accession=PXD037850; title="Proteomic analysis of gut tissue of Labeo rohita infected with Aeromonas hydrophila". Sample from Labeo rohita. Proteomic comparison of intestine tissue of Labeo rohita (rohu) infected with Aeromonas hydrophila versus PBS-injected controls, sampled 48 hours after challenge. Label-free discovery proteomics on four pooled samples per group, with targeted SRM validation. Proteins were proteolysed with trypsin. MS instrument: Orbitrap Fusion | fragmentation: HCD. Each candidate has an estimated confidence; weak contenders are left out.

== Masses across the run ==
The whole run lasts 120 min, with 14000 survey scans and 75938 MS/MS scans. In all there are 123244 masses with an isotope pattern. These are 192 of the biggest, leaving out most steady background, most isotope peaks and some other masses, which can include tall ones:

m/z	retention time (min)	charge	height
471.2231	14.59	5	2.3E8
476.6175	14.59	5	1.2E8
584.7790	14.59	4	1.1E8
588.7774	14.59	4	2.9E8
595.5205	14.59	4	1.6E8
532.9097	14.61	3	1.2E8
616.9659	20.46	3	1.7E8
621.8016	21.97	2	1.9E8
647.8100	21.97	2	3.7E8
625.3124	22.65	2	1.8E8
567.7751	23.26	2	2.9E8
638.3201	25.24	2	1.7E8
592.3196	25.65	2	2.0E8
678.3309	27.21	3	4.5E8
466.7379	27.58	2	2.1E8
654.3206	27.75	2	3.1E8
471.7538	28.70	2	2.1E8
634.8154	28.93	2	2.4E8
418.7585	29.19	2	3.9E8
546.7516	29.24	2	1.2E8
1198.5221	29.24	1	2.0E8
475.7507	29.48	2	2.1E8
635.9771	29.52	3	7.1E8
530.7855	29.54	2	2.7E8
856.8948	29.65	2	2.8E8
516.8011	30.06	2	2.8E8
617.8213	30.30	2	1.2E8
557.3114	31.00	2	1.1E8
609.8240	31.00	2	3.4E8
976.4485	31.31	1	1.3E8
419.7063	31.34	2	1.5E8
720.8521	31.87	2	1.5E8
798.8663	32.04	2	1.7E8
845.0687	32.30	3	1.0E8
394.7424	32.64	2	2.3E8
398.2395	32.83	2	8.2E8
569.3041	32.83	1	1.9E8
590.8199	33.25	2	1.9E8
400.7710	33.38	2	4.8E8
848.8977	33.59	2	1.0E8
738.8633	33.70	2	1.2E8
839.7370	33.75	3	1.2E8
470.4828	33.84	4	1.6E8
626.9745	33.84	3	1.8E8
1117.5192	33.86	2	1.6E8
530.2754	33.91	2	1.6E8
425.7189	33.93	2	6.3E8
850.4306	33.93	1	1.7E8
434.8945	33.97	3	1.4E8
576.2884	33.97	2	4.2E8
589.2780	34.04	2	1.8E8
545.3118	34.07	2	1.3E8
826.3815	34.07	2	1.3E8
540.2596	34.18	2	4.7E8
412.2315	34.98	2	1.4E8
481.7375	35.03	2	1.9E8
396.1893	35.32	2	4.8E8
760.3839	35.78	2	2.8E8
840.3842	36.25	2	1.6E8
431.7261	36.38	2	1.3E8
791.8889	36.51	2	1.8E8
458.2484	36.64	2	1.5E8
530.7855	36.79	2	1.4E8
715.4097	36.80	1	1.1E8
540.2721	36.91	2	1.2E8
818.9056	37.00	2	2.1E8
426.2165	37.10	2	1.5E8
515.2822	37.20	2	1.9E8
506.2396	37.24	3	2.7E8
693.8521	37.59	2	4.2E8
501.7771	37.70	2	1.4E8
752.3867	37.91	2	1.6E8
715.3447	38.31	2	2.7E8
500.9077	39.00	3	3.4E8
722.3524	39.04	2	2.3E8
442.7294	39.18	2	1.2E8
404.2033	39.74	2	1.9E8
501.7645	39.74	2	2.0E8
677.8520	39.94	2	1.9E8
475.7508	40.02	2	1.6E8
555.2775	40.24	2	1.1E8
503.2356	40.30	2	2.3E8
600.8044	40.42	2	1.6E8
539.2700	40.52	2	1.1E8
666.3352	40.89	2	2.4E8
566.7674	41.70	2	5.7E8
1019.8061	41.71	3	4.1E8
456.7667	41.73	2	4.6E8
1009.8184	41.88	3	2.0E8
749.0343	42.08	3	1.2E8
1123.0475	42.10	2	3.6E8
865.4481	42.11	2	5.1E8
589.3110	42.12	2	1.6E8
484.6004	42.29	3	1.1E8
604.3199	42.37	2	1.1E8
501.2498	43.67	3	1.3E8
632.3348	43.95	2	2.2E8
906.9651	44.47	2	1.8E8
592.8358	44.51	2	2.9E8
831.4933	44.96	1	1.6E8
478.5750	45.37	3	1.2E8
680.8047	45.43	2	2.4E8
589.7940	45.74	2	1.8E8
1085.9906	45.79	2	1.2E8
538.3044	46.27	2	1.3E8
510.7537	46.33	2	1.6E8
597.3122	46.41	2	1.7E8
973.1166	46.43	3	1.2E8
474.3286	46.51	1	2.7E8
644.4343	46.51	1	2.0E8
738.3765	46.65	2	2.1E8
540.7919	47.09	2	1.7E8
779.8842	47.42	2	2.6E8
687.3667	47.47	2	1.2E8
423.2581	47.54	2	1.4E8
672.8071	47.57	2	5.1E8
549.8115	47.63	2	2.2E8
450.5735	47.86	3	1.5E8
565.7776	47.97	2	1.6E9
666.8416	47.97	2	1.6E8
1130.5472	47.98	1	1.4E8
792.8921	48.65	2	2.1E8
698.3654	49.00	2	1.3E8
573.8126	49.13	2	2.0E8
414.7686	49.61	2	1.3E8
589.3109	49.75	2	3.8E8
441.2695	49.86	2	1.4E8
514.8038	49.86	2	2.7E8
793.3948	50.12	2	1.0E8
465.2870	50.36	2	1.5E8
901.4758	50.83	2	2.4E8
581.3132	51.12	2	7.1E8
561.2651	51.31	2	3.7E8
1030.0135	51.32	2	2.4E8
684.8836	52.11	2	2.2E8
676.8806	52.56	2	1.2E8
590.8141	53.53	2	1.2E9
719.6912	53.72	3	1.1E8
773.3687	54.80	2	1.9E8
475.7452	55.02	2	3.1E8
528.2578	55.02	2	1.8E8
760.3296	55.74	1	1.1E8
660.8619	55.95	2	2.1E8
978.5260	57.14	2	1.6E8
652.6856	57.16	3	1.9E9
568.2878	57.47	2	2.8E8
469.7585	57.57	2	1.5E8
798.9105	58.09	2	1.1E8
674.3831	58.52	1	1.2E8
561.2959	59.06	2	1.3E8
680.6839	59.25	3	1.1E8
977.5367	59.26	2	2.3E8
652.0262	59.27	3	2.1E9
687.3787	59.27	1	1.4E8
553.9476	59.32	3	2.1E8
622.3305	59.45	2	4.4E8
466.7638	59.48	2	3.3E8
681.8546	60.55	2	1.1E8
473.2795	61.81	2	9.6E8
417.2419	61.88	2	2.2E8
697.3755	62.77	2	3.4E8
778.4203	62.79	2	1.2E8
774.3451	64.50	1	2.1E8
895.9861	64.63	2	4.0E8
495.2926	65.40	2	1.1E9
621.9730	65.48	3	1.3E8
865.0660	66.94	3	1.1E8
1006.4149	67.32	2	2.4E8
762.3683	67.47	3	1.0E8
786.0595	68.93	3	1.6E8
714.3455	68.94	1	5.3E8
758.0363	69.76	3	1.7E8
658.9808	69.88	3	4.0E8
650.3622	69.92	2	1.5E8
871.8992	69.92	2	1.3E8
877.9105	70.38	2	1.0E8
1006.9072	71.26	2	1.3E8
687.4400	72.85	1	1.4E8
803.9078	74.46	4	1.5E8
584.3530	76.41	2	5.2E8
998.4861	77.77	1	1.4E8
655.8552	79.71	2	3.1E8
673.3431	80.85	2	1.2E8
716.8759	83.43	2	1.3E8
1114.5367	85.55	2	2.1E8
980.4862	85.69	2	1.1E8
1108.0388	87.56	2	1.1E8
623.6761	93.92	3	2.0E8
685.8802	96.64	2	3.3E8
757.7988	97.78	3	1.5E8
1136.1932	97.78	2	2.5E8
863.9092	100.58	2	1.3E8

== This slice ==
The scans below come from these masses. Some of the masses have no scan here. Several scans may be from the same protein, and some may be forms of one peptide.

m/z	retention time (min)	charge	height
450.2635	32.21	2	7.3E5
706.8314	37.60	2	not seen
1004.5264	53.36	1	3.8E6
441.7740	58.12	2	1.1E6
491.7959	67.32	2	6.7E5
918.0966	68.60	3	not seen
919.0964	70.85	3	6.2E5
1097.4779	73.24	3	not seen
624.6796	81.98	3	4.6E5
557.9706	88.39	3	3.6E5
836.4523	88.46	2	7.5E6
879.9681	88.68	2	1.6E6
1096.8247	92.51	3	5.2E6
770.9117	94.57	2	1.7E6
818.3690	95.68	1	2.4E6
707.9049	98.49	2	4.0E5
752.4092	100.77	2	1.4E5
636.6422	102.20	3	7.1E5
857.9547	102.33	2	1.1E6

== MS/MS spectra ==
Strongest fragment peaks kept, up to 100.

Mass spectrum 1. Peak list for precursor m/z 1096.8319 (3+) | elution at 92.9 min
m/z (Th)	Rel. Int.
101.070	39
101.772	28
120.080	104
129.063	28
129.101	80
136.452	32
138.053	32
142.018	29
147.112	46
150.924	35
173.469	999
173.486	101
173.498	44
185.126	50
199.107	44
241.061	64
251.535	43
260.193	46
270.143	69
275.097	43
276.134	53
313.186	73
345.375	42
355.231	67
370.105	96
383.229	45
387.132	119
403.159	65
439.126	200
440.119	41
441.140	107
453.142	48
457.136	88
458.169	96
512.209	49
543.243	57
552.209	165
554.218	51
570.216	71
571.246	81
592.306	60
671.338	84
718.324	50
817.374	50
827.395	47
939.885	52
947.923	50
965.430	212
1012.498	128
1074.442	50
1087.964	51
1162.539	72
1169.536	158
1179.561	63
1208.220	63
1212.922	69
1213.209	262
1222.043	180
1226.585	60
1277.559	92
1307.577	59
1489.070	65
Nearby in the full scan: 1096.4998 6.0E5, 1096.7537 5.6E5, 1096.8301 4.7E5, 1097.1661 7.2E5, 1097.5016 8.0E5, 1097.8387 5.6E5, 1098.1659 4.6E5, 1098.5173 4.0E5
Matches: unidentified

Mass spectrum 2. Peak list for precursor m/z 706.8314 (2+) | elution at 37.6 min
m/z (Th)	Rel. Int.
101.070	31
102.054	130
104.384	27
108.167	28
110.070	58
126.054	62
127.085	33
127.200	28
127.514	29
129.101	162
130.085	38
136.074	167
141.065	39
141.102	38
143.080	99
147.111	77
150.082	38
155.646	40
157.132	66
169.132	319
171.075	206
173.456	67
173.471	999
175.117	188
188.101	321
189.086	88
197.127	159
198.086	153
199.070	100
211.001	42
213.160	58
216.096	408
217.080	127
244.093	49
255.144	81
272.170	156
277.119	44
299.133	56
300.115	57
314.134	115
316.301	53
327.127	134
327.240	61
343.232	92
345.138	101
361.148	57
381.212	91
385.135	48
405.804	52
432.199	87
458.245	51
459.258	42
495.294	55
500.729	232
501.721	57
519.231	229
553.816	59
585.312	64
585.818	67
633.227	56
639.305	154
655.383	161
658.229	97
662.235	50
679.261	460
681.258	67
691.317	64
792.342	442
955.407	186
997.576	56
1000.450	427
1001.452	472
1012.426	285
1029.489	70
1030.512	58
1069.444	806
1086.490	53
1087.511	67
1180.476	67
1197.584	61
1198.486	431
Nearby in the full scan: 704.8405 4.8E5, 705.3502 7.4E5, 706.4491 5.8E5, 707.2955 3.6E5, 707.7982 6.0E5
Matches:
1. SEPVPESNDDPVK, probability 90%
From: Protein disulfide-isomerase (ROHU_016826, A0A498NIU6)
Peak labels: y9 iso1 at 1001.452; y9 at 1000.450; y9^2+ at 500.729; b9 at 955.407; y1-18 at 129.101; b6 at 639.305; imm(E) at 102.054; b2 at 217.080; b3 at 314.134; b2-18 at 199.070; y3 at 343.232; a2 at 189.086; y1 at 147.111; y1-17 at 130.085
Likely interfering peptide: NTEGGYLC[Carbamidomethyl]SC[Carbamidomethyl]PR, charge 2, m/z 707.30; its peaks: y1 at 175.117; b2 at 216.096; y2 at 272.170; b3 at 345.138; y3 at 432.199; y4 at 519.231; y5 at 679.261; y6 at 792.342; y8 at 1012.426; y9 at 1069.444; y10 at 1198.486

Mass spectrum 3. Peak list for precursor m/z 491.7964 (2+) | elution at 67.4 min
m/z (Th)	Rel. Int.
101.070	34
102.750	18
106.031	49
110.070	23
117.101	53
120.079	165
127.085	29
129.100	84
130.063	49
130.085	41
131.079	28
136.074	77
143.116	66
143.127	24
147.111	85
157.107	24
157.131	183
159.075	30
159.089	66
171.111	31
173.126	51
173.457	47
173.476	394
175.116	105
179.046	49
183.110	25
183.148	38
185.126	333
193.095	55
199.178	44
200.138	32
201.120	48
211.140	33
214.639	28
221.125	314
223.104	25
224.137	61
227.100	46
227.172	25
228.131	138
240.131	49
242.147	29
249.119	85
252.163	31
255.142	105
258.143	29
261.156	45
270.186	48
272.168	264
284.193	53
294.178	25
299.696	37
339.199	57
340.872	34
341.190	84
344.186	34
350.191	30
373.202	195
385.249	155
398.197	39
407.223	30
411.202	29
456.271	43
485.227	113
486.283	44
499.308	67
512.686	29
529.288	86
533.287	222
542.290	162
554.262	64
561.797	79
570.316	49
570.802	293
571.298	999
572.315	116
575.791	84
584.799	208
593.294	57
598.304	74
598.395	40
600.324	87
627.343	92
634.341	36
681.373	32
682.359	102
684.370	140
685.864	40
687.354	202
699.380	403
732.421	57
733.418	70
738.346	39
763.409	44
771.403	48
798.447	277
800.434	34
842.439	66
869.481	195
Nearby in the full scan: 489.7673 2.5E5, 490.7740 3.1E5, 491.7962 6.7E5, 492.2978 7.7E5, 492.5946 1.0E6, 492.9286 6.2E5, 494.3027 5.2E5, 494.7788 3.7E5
Matches:
1. LAVQWLPR, probability 75%
From: RNA helicase (H4Q32_008594, A0ABQ8MDF8), if the peptide is right
Peak labels: y5 at 699.380; b2 at 185.126; y6 at 798.447; y2 at 272.168; y7 at 869.481; a2 at 157.131; y3 at 385.249; y1 at 175.116; y2-17 at 255.142; y5-17 at 682.359; imm(W) at 159.089; b3 at 284.193; imm(Q) at 101.070; y5^2+ at 350.191; y1-18 at 157.107

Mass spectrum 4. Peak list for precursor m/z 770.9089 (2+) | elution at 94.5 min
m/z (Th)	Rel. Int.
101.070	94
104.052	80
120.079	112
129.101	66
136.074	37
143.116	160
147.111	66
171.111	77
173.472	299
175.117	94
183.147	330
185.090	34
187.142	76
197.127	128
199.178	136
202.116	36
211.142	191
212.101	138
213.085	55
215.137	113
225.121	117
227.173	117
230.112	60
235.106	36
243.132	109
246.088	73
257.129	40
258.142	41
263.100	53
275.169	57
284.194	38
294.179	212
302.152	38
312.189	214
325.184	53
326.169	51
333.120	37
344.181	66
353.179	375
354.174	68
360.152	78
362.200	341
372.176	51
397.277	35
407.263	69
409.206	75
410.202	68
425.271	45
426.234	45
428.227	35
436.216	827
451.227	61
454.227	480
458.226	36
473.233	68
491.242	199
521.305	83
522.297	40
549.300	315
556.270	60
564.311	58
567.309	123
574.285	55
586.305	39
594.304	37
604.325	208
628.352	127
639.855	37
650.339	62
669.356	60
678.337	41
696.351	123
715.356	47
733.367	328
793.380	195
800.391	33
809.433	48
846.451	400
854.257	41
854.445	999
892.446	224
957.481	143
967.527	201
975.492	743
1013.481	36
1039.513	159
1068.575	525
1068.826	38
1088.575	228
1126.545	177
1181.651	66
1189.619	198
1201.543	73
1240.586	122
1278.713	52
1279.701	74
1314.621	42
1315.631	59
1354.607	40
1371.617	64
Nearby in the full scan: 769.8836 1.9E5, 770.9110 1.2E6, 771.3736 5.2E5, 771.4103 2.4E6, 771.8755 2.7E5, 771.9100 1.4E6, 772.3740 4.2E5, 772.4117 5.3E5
Matches:
1. FDPITLPEGPWLR, probability 90%
From: Phosphoinositide phospholipase C (ROHU_007317, A0A498LKF5)
Peak labels: y7 at 854.445; y9 at 1068.575; y8 at 967.527; y5 at 628.352; imm(F) at 120.079; y1 at 175.117; b3 at 360.152; b4 at 473.233; y10 at 1181.651; b5-18 at 556.270; b6-18 at 669.356; b5 at 574.285; b2 at 263.100; y11 at 1278.713; y11^2+ at 639.855; a2 at 235.106

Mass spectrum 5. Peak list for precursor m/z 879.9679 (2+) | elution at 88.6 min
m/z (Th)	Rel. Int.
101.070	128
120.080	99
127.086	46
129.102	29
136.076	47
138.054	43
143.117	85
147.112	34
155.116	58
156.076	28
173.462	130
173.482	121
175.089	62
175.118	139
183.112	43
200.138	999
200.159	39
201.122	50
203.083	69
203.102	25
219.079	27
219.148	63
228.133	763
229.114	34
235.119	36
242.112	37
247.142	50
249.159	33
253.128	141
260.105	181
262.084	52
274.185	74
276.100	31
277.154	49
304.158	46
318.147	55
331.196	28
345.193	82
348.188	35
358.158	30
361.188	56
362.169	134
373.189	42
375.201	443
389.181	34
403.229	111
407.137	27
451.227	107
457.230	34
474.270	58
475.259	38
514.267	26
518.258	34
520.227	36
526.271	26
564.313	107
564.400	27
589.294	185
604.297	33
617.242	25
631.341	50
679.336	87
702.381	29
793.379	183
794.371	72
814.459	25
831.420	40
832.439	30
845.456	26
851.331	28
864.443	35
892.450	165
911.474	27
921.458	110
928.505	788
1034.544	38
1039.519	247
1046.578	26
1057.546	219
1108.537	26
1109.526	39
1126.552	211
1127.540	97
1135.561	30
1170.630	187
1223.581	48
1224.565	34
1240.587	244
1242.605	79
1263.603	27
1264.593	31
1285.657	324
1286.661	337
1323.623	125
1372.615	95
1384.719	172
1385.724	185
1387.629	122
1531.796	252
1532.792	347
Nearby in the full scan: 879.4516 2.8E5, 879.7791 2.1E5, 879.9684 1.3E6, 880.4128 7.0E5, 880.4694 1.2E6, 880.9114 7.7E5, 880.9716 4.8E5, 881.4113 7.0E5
Matches:
1. [Carbamyl]-AIFVDLEPTVIDEVR, probability 85%
From: a variant or close relative of Tubulin alpha chain (ROHU_036641, A0A498N052)
Peak labels: a2 at 200.138; y8 at 928.505; b2 at 228.133; b3 at 375.201; y13 iso1 at 1532.792; y11 iso1 at 1286.661; y11 at 1285.657; y13 at 1531.796; y9 at 1057.546; y10 at 1170.630; b5 at 589.294; y12 iso1 at 1385.724; y12 at 1384.719; y1 at 175.118; internal FVD at 362.169; y3 at 403.229; imm(F) at 120.080; y2 at 274.185; internal FV-28 at 219.148; b4 at 474.270; internal TV at 201.122; internal FV at 247.142; y5 at 631.341; internal TV-18 at 183.112; b7 at 831.420; internal VDLE at 457.230; y4 at 518.258; internal DLE at 358.158; b6 at 702.381; y8-17 at 911.474

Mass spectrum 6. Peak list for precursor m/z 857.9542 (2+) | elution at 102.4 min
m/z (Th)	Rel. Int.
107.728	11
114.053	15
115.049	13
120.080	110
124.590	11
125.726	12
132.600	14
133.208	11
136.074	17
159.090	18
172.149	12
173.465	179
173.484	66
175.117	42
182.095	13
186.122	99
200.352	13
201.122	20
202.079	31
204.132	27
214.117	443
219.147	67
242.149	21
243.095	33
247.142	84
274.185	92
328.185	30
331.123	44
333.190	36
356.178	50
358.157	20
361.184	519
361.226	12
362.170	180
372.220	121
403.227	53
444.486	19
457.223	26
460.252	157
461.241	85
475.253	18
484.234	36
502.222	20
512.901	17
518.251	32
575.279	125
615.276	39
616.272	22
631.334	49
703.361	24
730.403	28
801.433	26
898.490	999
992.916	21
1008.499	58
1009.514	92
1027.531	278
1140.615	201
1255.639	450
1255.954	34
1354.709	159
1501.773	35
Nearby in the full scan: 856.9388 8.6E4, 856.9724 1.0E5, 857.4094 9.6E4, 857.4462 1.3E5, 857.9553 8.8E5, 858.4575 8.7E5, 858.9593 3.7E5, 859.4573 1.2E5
Matches:
1. [Carbamyl]-AVFVDLEPAVIDEVR, probability 90%
From: a variant or close relative of Tubulin alpha chain (ROHU_036641, A0A498N052)
Peak labels: y8 at 898.490; b3 at 361.184; y11 at 1255.639; b2 at 214.117; y9 at 1027.531; y10 at 1140.615; internal FVD at 362.170; y12 at 1354.709; b4 at 460.252; b5 at 575.279; imm(F) at 120.080; a2 at 186.122; y9-18 at 1009.514; y2 at 274.185; internal VF at 247.142; internal VF-28 at 219.147; y3 at 403.227; y5 at 631.334; y1 at 175.117; a3 at 333.190; y13 at 1501.773; y4 at 518.251; internal VDL at 328.185; y6 at 730.403; internal VDLE at 457.223; y7 at 801.433; internal DLE at 358.157; internal FVDL at 475.253; b1 at 115.049

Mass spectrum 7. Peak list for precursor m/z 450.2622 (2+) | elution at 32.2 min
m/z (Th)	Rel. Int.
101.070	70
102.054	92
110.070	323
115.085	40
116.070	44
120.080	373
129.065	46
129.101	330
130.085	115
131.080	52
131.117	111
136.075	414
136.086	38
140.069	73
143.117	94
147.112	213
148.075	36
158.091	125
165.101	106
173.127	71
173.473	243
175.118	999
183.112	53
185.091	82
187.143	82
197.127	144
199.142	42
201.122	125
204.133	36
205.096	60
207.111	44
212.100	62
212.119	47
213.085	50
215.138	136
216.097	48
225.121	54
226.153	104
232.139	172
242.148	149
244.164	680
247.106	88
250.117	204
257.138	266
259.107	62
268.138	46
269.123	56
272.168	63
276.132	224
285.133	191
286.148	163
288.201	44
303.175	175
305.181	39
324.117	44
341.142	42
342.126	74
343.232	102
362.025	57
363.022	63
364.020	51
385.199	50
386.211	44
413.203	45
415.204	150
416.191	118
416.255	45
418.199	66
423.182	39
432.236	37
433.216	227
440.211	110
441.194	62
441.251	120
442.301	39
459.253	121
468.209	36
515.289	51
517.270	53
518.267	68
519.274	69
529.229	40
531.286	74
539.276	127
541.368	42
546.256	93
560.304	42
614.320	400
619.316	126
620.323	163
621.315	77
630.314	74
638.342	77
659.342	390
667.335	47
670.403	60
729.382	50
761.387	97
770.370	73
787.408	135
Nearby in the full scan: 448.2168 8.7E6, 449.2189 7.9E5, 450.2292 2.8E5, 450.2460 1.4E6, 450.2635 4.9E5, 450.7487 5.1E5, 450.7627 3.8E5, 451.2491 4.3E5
Matches:
1. QTEVVVPK, probability 98%
From: RNA helicase (H4Q32_008594, A0ABQ8MDF8)
Peak labels: y2 at 244.164; y1-18 at 129.101; y1 at 147.112; b5-18 at 539.276; parent-18^2+ at 441.251; y1-17 at 130.085; b4-18 at 440.211; y2-18 at 226.153; y3 at 343.232; imm(E) at 102.054; b6-18 at 638.342; b3-17 at 342.126; a1 at 101.070; b4-17 at 441.194; b2-18 at 212.100; y6 at 670.403; b2-17 at 213.085; y5 at 541.368; b3-18 at 341.142; y4 at 442.301

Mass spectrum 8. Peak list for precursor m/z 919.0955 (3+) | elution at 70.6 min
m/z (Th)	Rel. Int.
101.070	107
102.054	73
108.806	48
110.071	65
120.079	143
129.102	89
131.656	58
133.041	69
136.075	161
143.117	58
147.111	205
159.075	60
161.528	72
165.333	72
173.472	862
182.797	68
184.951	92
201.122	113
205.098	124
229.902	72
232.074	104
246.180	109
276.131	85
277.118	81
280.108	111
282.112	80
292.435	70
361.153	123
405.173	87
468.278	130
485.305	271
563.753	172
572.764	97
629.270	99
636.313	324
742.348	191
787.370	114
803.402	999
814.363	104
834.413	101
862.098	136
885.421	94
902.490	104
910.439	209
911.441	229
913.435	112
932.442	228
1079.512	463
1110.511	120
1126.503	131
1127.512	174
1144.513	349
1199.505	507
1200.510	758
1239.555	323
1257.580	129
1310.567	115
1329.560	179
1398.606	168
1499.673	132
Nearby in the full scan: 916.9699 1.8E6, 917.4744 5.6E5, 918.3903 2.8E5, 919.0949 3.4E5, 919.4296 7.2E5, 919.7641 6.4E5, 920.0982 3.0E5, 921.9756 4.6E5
Matches:
1. AYHEQLSVSEITSAC[Carbamidomethyl]FEPSNQMVK, probability 90%
From: a variant or close relative of Tubulin alpha chain (ROHU_036641, A0A498N052)
Peak labels: y7 at 803.402; y9 at 1079.512; b10 at 1144.513; y10 at 1239.555; b8-18 iso1 at 911.441; y8 at 932.442; b8-18 at 910.439; y1 at 147.111; b6 at 742.348; b10-18 iso1 at 1127.512; b10-18^2+ at 563.753; imm(Y) at 136.075; imm(F) at 120.079; b14-17 at 1499.673; b10-18 at 1126.503; y11 at 1310.567; internal LS at 201.122; y2 at 246.180; imm(Q) at 101.070; internal AC[Carbamidomethyl] at 232.074; b5 at 629.270; b10^2+ at 572.764; y1-18 at 129.102; internal FE at 277.118; imm(E) at 102.054; imm(C(cam)) at 133.041; imm(H) at 110.071; internal SA at 159.075

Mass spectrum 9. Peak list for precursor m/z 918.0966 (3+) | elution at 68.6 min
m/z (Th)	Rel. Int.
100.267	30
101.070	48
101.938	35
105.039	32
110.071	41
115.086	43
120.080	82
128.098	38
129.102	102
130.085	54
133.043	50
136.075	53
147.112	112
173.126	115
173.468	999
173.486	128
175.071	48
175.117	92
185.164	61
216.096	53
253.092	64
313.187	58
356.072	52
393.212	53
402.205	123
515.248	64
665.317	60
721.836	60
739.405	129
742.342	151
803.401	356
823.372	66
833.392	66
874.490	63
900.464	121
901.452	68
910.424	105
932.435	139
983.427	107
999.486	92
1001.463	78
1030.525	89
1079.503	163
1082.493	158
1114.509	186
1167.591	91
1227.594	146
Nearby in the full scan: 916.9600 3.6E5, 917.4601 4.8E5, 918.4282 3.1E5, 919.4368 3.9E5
Matches:
1. AYHEQLSVADITNAC[Carbamidomethyl]FEPSNQMVK, probability 70%
2. AYHEQLSVADITNAC[Carbamidomethyl]FEPANQM[Oxidation]VK, probability 15%
Peak labels for the leading candidate: y7 at 803.401; b10 at 1114.509; y9 at 1079.503; b6 at 742.342; b11 at 1227.594; y8 at 932.435; y7^2+ at 402.205; y1 at 147.112; b8-18 at 910.424; y1-18 at 129.102; b9 at 999.486; imm(F) at 120.080; b13^2+ at 721.836; y1-17 at 130.085; imm(Y) at 136.075; imm(C(cam)) at 133.043; imm(Q) at 101.070; imm(H) at 110.071

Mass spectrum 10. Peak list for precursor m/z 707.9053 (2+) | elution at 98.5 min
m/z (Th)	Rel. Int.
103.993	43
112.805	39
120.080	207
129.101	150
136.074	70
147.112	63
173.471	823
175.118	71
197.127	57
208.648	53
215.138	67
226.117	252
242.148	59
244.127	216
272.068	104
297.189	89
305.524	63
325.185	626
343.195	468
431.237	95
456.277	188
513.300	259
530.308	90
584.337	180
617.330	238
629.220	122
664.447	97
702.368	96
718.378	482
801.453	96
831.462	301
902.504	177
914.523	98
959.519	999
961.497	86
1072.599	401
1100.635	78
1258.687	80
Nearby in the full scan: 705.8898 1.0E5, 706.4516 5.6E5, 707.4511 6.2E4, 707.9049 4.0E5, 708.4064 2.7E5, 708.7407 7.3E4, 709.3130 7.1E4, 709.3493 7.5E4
Matches:
1. [Carbamyl]-LSVLGAITSVQQR, probability 90%
From: Eukaryotic peptide chain release factor subunit 1 (H4Q32_022448, A0ABQ8MAI1)
Peak labels: y9 at 959.519; b3-18 at 325.185; y6 at 718.378; b3 at 343.195; y10 at 1072.599; y7 at 831.462; b5 at 513.300; b2-18 at 226.117; y5 at 617.330; b2 at 244.127; b4 at 456.277; b6 at 584.337; y8 at 902.504; a1 at 129.101; y3 at 431.237; y4 at 530.308; y12 at 1258.687; y1 at 175.118; internal IT at 215.138; internal LGA at 242.148; internal IT-18 at 197.127

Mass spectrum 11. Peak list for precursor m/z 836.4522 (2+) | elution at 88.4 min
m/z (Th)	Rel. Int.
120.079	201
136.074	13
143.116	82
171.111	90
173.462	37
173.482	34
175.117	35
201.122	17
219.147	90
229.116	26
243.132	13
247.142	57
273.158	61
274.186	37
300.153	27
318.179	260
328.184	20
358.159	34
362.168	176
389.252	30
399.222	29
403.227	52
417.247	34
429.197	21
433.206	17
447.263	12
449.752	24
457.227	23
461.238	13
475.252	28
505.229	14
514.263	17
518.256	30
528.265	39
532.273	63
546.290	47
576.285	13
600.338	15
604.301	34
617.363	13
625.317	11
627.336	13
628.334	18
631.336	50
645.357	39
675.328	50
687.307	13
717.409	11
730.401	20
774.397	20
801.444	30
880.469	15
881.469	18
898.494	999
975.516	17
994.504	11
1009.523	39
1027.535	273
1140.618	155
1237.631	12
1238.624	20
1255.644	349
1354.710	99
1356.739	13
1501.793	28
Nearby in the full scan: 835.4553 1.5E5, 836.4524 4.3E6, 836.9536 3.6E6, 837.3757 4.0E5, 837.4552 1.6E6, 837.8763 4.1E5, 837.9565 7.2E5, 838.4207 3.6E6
Relative to scan 6, the neutral mass is about 43.00 Da lighter. Recurring here: scan 6's y5, y6, y7, y8, y9, y10, y11 and y12. Moved by the same mass: scan 6's b2 to 171.111, b3 to 318.179, b4 to 417.247, b5 to 532.273.
Matches:
1. AVFVDLEPAVIDEVR, probability 99%
From: a variant or close relative of Tubulin alpha chain (ROHU_036641, A0A498N052)
Peak labels: y8 at 898.494; y11 at 1255.644; y9 at 1027.535; b3 at 318.179; imm(F) at 120.079; internal FVD at 362.168; y10 at 1140.618; y12 at 1354.710; b2 at 171.111; internal VF-28 at 219.147; a2 at 143.116; b5 at 532.273; internal VF at 247.142; y3 at 403.227; y5 at 631.336; b6 at 645.357; y9-18 at 1009.523; y2 at 274.186; y1 at 175.117; b4 at 417.247; internal DLE at 358.159; y4 at 518.256; y7 at 801.444; a4 at 389.252; internal AVID at 399.222; internal FVDL at 475.252; internal DL at 229.116; y8^2+ at 449.752; internal VDLE at 457.227; b7 at 774.397; y6 at 730.401; internal VDL at 328.184; y11-17 at 1238.624; y8-17 at 881.469; b5-18 at 514.263; internal DL-28 at 201.122; a6 at 617.363; internal LE at 243.132; internal VFVD at 461.238; y11-18 at 1237.631; internal PAVIDE at 625.317

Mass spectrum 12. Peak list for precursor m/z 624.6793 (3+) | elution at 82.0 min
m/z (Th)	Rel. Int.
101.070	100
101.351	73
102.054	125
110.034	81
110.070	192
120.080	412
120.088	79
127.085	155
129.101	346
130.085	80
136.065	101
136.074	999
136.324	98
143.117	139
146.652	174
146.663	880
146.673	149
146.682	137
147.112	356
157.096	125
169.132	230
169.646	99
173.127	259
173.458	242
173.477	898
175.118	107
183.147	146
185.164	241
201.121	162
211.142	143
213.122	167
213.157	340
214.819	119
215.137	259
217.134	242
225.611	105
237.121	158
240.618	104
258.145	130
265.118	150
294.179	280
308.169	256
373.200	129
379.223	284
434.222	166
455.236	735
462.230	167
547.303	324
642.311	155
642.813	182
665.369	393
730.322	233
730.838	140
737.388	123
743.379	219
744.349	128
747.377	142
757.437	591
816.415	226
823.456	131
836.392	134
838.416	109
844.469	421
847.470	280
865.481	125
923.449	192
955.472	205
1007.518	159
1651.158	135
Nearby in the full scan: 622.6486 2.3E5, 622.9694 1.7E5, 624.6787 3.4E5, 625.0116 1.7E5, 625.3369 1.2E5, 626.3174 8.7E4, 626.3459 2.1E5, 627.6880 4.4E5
Matches:
1. [Carbamidomethyl]-IHFPLVTYSPIISAEK, probability 60%
2. IH[Carbamidomethyl]FPLVTYSPIISAEK, probability 15%
From: a variant or close relative of Tubulin alpha chain (ROHU_036641, A0A498N052), if the peptide is right
Peak labels for the leading candidate: imm(Y) at 136.074; b3 at 455.236; y7 at 757.437; y8 at 844.469; imm(F) at 120.080; b5 at 665.369; y1 at 147.112; y1-18 at 129.101; y5 at 547.303; y7^2+ at 379.223; b7-18 at 847.470; b2 at 308.169; imm(H) at 110.070; y4 at 434.222; a1 at 143.117; y2-18 at 258.145; b7 at 865.481; imm(E) at 102.054; y1-17 at 130.085

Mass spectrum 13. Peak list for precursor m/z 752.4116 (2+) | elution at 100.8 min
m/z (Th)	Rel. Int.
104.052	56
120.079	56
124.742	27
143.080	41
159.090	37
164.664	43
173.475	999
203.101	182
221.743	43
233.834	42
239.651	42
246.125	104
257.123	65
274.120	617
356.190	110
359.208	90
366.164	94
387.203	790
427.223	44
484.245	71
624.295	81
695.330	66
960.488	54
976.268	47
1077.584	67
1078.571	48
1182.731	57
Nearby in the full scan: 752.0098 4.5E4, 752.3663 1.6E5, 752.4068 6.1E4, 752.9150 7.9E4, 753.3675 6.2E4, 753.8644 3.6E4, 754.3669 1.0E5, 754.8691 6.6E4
Matches:
1. [Carbamyl]-VNVAGLVLAGSADFK, probability 90%
From: Eukaryotic peptide chain release factor subunit 1 (H4Q32_022448, A0ABQ8MAI1)
Peak labels: b3 at 356.190; y6 at 624.295; b5 at 484.245; y11 at 1077.584; y7 at 695.330; b2 at 257.123; imm(F) at 120.079; b12-17 at 1078.571; b4 at 427.223; b1 at 143.080

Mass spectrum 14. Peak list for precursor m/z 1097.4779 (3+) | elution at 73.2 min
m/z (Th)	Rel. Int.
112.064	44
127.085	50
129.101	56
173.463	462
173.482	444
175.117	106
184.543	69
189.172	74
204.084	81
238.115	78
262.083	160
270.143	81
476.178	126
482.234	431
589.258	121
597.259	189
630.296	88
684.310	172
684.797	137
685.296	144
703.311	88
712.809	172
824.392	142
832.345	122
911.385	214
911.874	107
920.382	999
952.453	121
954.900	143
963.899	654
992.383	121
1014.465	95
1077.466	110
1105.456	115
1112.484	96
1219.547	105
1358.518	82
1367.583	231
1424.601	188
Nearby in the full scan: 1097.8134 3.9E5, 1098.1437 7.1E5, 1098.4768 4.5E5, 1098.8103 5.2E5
Matches: none found

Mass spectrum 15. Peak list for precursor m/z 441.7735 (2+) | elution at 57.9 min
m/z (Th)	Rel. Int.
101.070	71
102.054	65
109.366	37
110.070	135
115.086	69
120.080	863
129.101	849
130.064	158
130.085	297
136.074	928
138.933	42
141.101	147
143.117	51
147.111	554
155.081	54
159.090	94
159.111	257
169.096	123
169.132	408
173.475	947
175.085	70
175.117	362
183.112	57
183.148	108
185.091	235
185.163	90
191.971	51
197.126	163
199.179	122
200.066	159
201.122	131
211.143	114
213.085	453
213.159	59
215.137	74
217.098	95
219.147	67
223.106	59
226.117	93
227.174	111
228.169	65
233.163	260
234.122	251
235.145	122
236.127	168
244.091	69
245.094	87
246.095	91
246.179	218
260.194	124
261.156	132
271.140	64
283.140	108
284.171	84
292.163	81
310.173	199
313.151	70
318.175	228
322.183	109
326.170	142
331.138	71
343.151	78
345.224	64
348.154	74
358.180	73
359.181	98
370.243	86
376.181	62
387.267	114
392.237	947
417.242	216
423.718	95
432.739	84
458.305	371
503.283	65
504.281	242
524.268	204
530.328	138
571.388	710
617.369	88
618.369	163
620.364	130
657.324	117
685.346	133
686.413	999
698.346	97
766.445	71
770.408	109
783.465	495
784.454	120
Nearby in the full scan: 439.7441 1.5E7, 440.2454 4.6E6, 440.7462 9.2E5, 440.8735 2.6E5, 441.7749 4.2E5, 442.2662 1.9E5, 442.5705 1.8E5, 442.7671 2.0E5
Matches:
1. VPDLALVR, probability 99%
From: Phosphoinositide phospholipase C (ROHU_007317, A0A498LKF5)
Peak labels: y6 at 686.413; y7^2+ at 392.237; y5 at 571.388; y7 at 783.465; a2 at 169.132; y4 at 458.305; y1 at 175.117; b2 at 197.126; internal PDL at 326.170; y3 at 387.267; y3-17 at 370.243; y7-17 at 766.445

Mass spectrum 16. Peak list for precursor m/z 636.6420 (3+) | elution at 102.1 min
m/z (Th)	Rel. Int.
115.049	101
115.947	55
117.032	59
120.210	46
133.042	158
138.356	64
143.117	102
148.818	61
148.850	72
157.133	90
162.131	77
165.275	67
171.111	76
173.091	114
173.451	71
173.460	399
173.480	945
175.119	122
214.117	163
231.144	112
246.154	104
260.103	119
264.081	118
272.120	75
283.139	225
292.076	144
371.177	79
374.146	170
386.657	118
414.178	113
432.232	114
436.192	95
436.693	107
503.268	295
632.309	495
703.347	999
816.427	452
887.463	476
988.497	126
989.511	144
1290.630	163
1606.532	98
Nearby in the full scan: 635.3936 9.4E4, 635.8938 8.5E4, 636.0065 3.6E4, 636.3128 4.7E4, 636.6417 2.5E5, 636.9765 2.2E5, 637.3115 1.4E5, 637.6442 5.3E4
Matches:
1. [Carbamyl]-AVC[Carbamidomethyl]MLSNTTAIAEAWAR, probability 80%
From: Tubulin alpha chain (ROHU_036641, A0A498N052), if the peptide is right
Peak labels: y6 at 703.347; y5 at 632.309; y8 at 887.463; y7 at 816.427; y4 at 503.268; b3 at 374.146; y12 at 1290.630; b2 at 214.117; imm(C(cam)) at 133.042; internal C[Carbamidomethyl]M at 292.076; y1 at 175.119; internal VC[Carbamidomethyl] at 260.103; internal C[Carbamidomethyl]M-28 at 264.081; internal TA at 173.091; y3 at 432.232; y2 at 246.154; b1 at 115.049; internal AEA at 272.120

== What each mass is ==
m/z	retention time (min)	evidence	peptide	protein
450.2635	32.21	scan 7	QTEVVVPK	RNA helicase (A0ABQ8MDF8)
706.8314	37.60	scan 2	SEPVPESNDDPVK	Protein disulfide-isomerase (A0A498NIU6)
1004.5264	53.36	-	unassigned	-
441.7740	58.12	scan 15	VPDLALVR	Phosphoinositide phospholipase C (A0A498LKF5)
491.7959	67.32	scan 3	LAVQWLPR (uncertain)	RNA helicase (A0ABQ8MDF8), if the peptide is right
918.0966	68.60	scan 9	AYHEQLSVADITNAC[Carbamidomethyl]FEPSNQMVK (uncertain)	-
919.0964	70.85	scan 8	AYHEQLSVSEITSAC[Carbamidomethyl]FEPSNQMVK	a variant or close relative of Tubulin alpha chain (A0A498N052)
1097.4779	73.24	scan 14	unassigned	-
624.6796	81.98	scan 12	[Carbamidomethyl]-IHFPLVTYSPIISAEK (uncertain)	a variant or close relative of Tubulin alpha chain (A0A498N052), if the peptide is right
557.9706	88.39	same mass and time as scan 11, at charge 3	AVFVDLEPAVIDEVR	a variant or close relative of Tubulin alpha chain (A0A498N052)
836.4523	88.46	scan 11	AVFVDLEPAVIDEVR	a variant or close relative of Tubulin alpha chain (A0A498N052)
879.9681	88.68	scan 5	[Carbamyl]-AIFVDLEPTVIDEVR	a variant or close relative of Tubulin alpha chain (A0A498N052)
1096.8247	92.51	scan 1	unassigned	-
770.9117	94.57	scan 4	FDPITLPEGPWLR	Phosphoinositide phospholipase C (A0A498LKF5)
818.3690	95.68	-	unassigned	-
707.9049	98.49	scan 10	[Carbamyl]-LSVLGAITSVQQR	Eukaryotic peptide chain release factor subunit 1 (A0ABQ8MAI1)
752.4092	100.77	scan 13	[Carbamyl]-VNVAGLVLAGSADFK	Eukaryotic peptide chain release factor subunit 1 (A0ABQ8MAI1)
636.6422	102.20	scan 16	[Carbamyl]-AVC[Carbamidomethyl]MLSNTTAIAEAWAR (uncertain)	Tubulin alpha chain (A0A498N052), if the peptide is right
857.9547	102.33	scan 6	[Carbamyl]-AVFVDLEPAVIDEVR	a variant or close relative of Tubulin alpha chain (A0A498N052)

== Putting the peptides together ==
- Scans 4 and 15: 2 peptides of Phosphoinositide phospholipase C (ROHU_007317, A0A498LKF5). These scans cover residues 590-602 and 669-676 of its 733 residues.
- Scans 5, 6, 8 and 11: 3 peptides of Tubulin alpha chain (ROHU_036641, A0A498N052) or of its close relatives. Scans 12 and 16 may belong here too.
- Scans 10 and 13: 2 peptides of Eukaryotic peptide chain release factor subunit 1 (H4Q32_022448, A0ABQ8MAI1). These scans cover residues 69-81 and 219-233 of its 442 residues.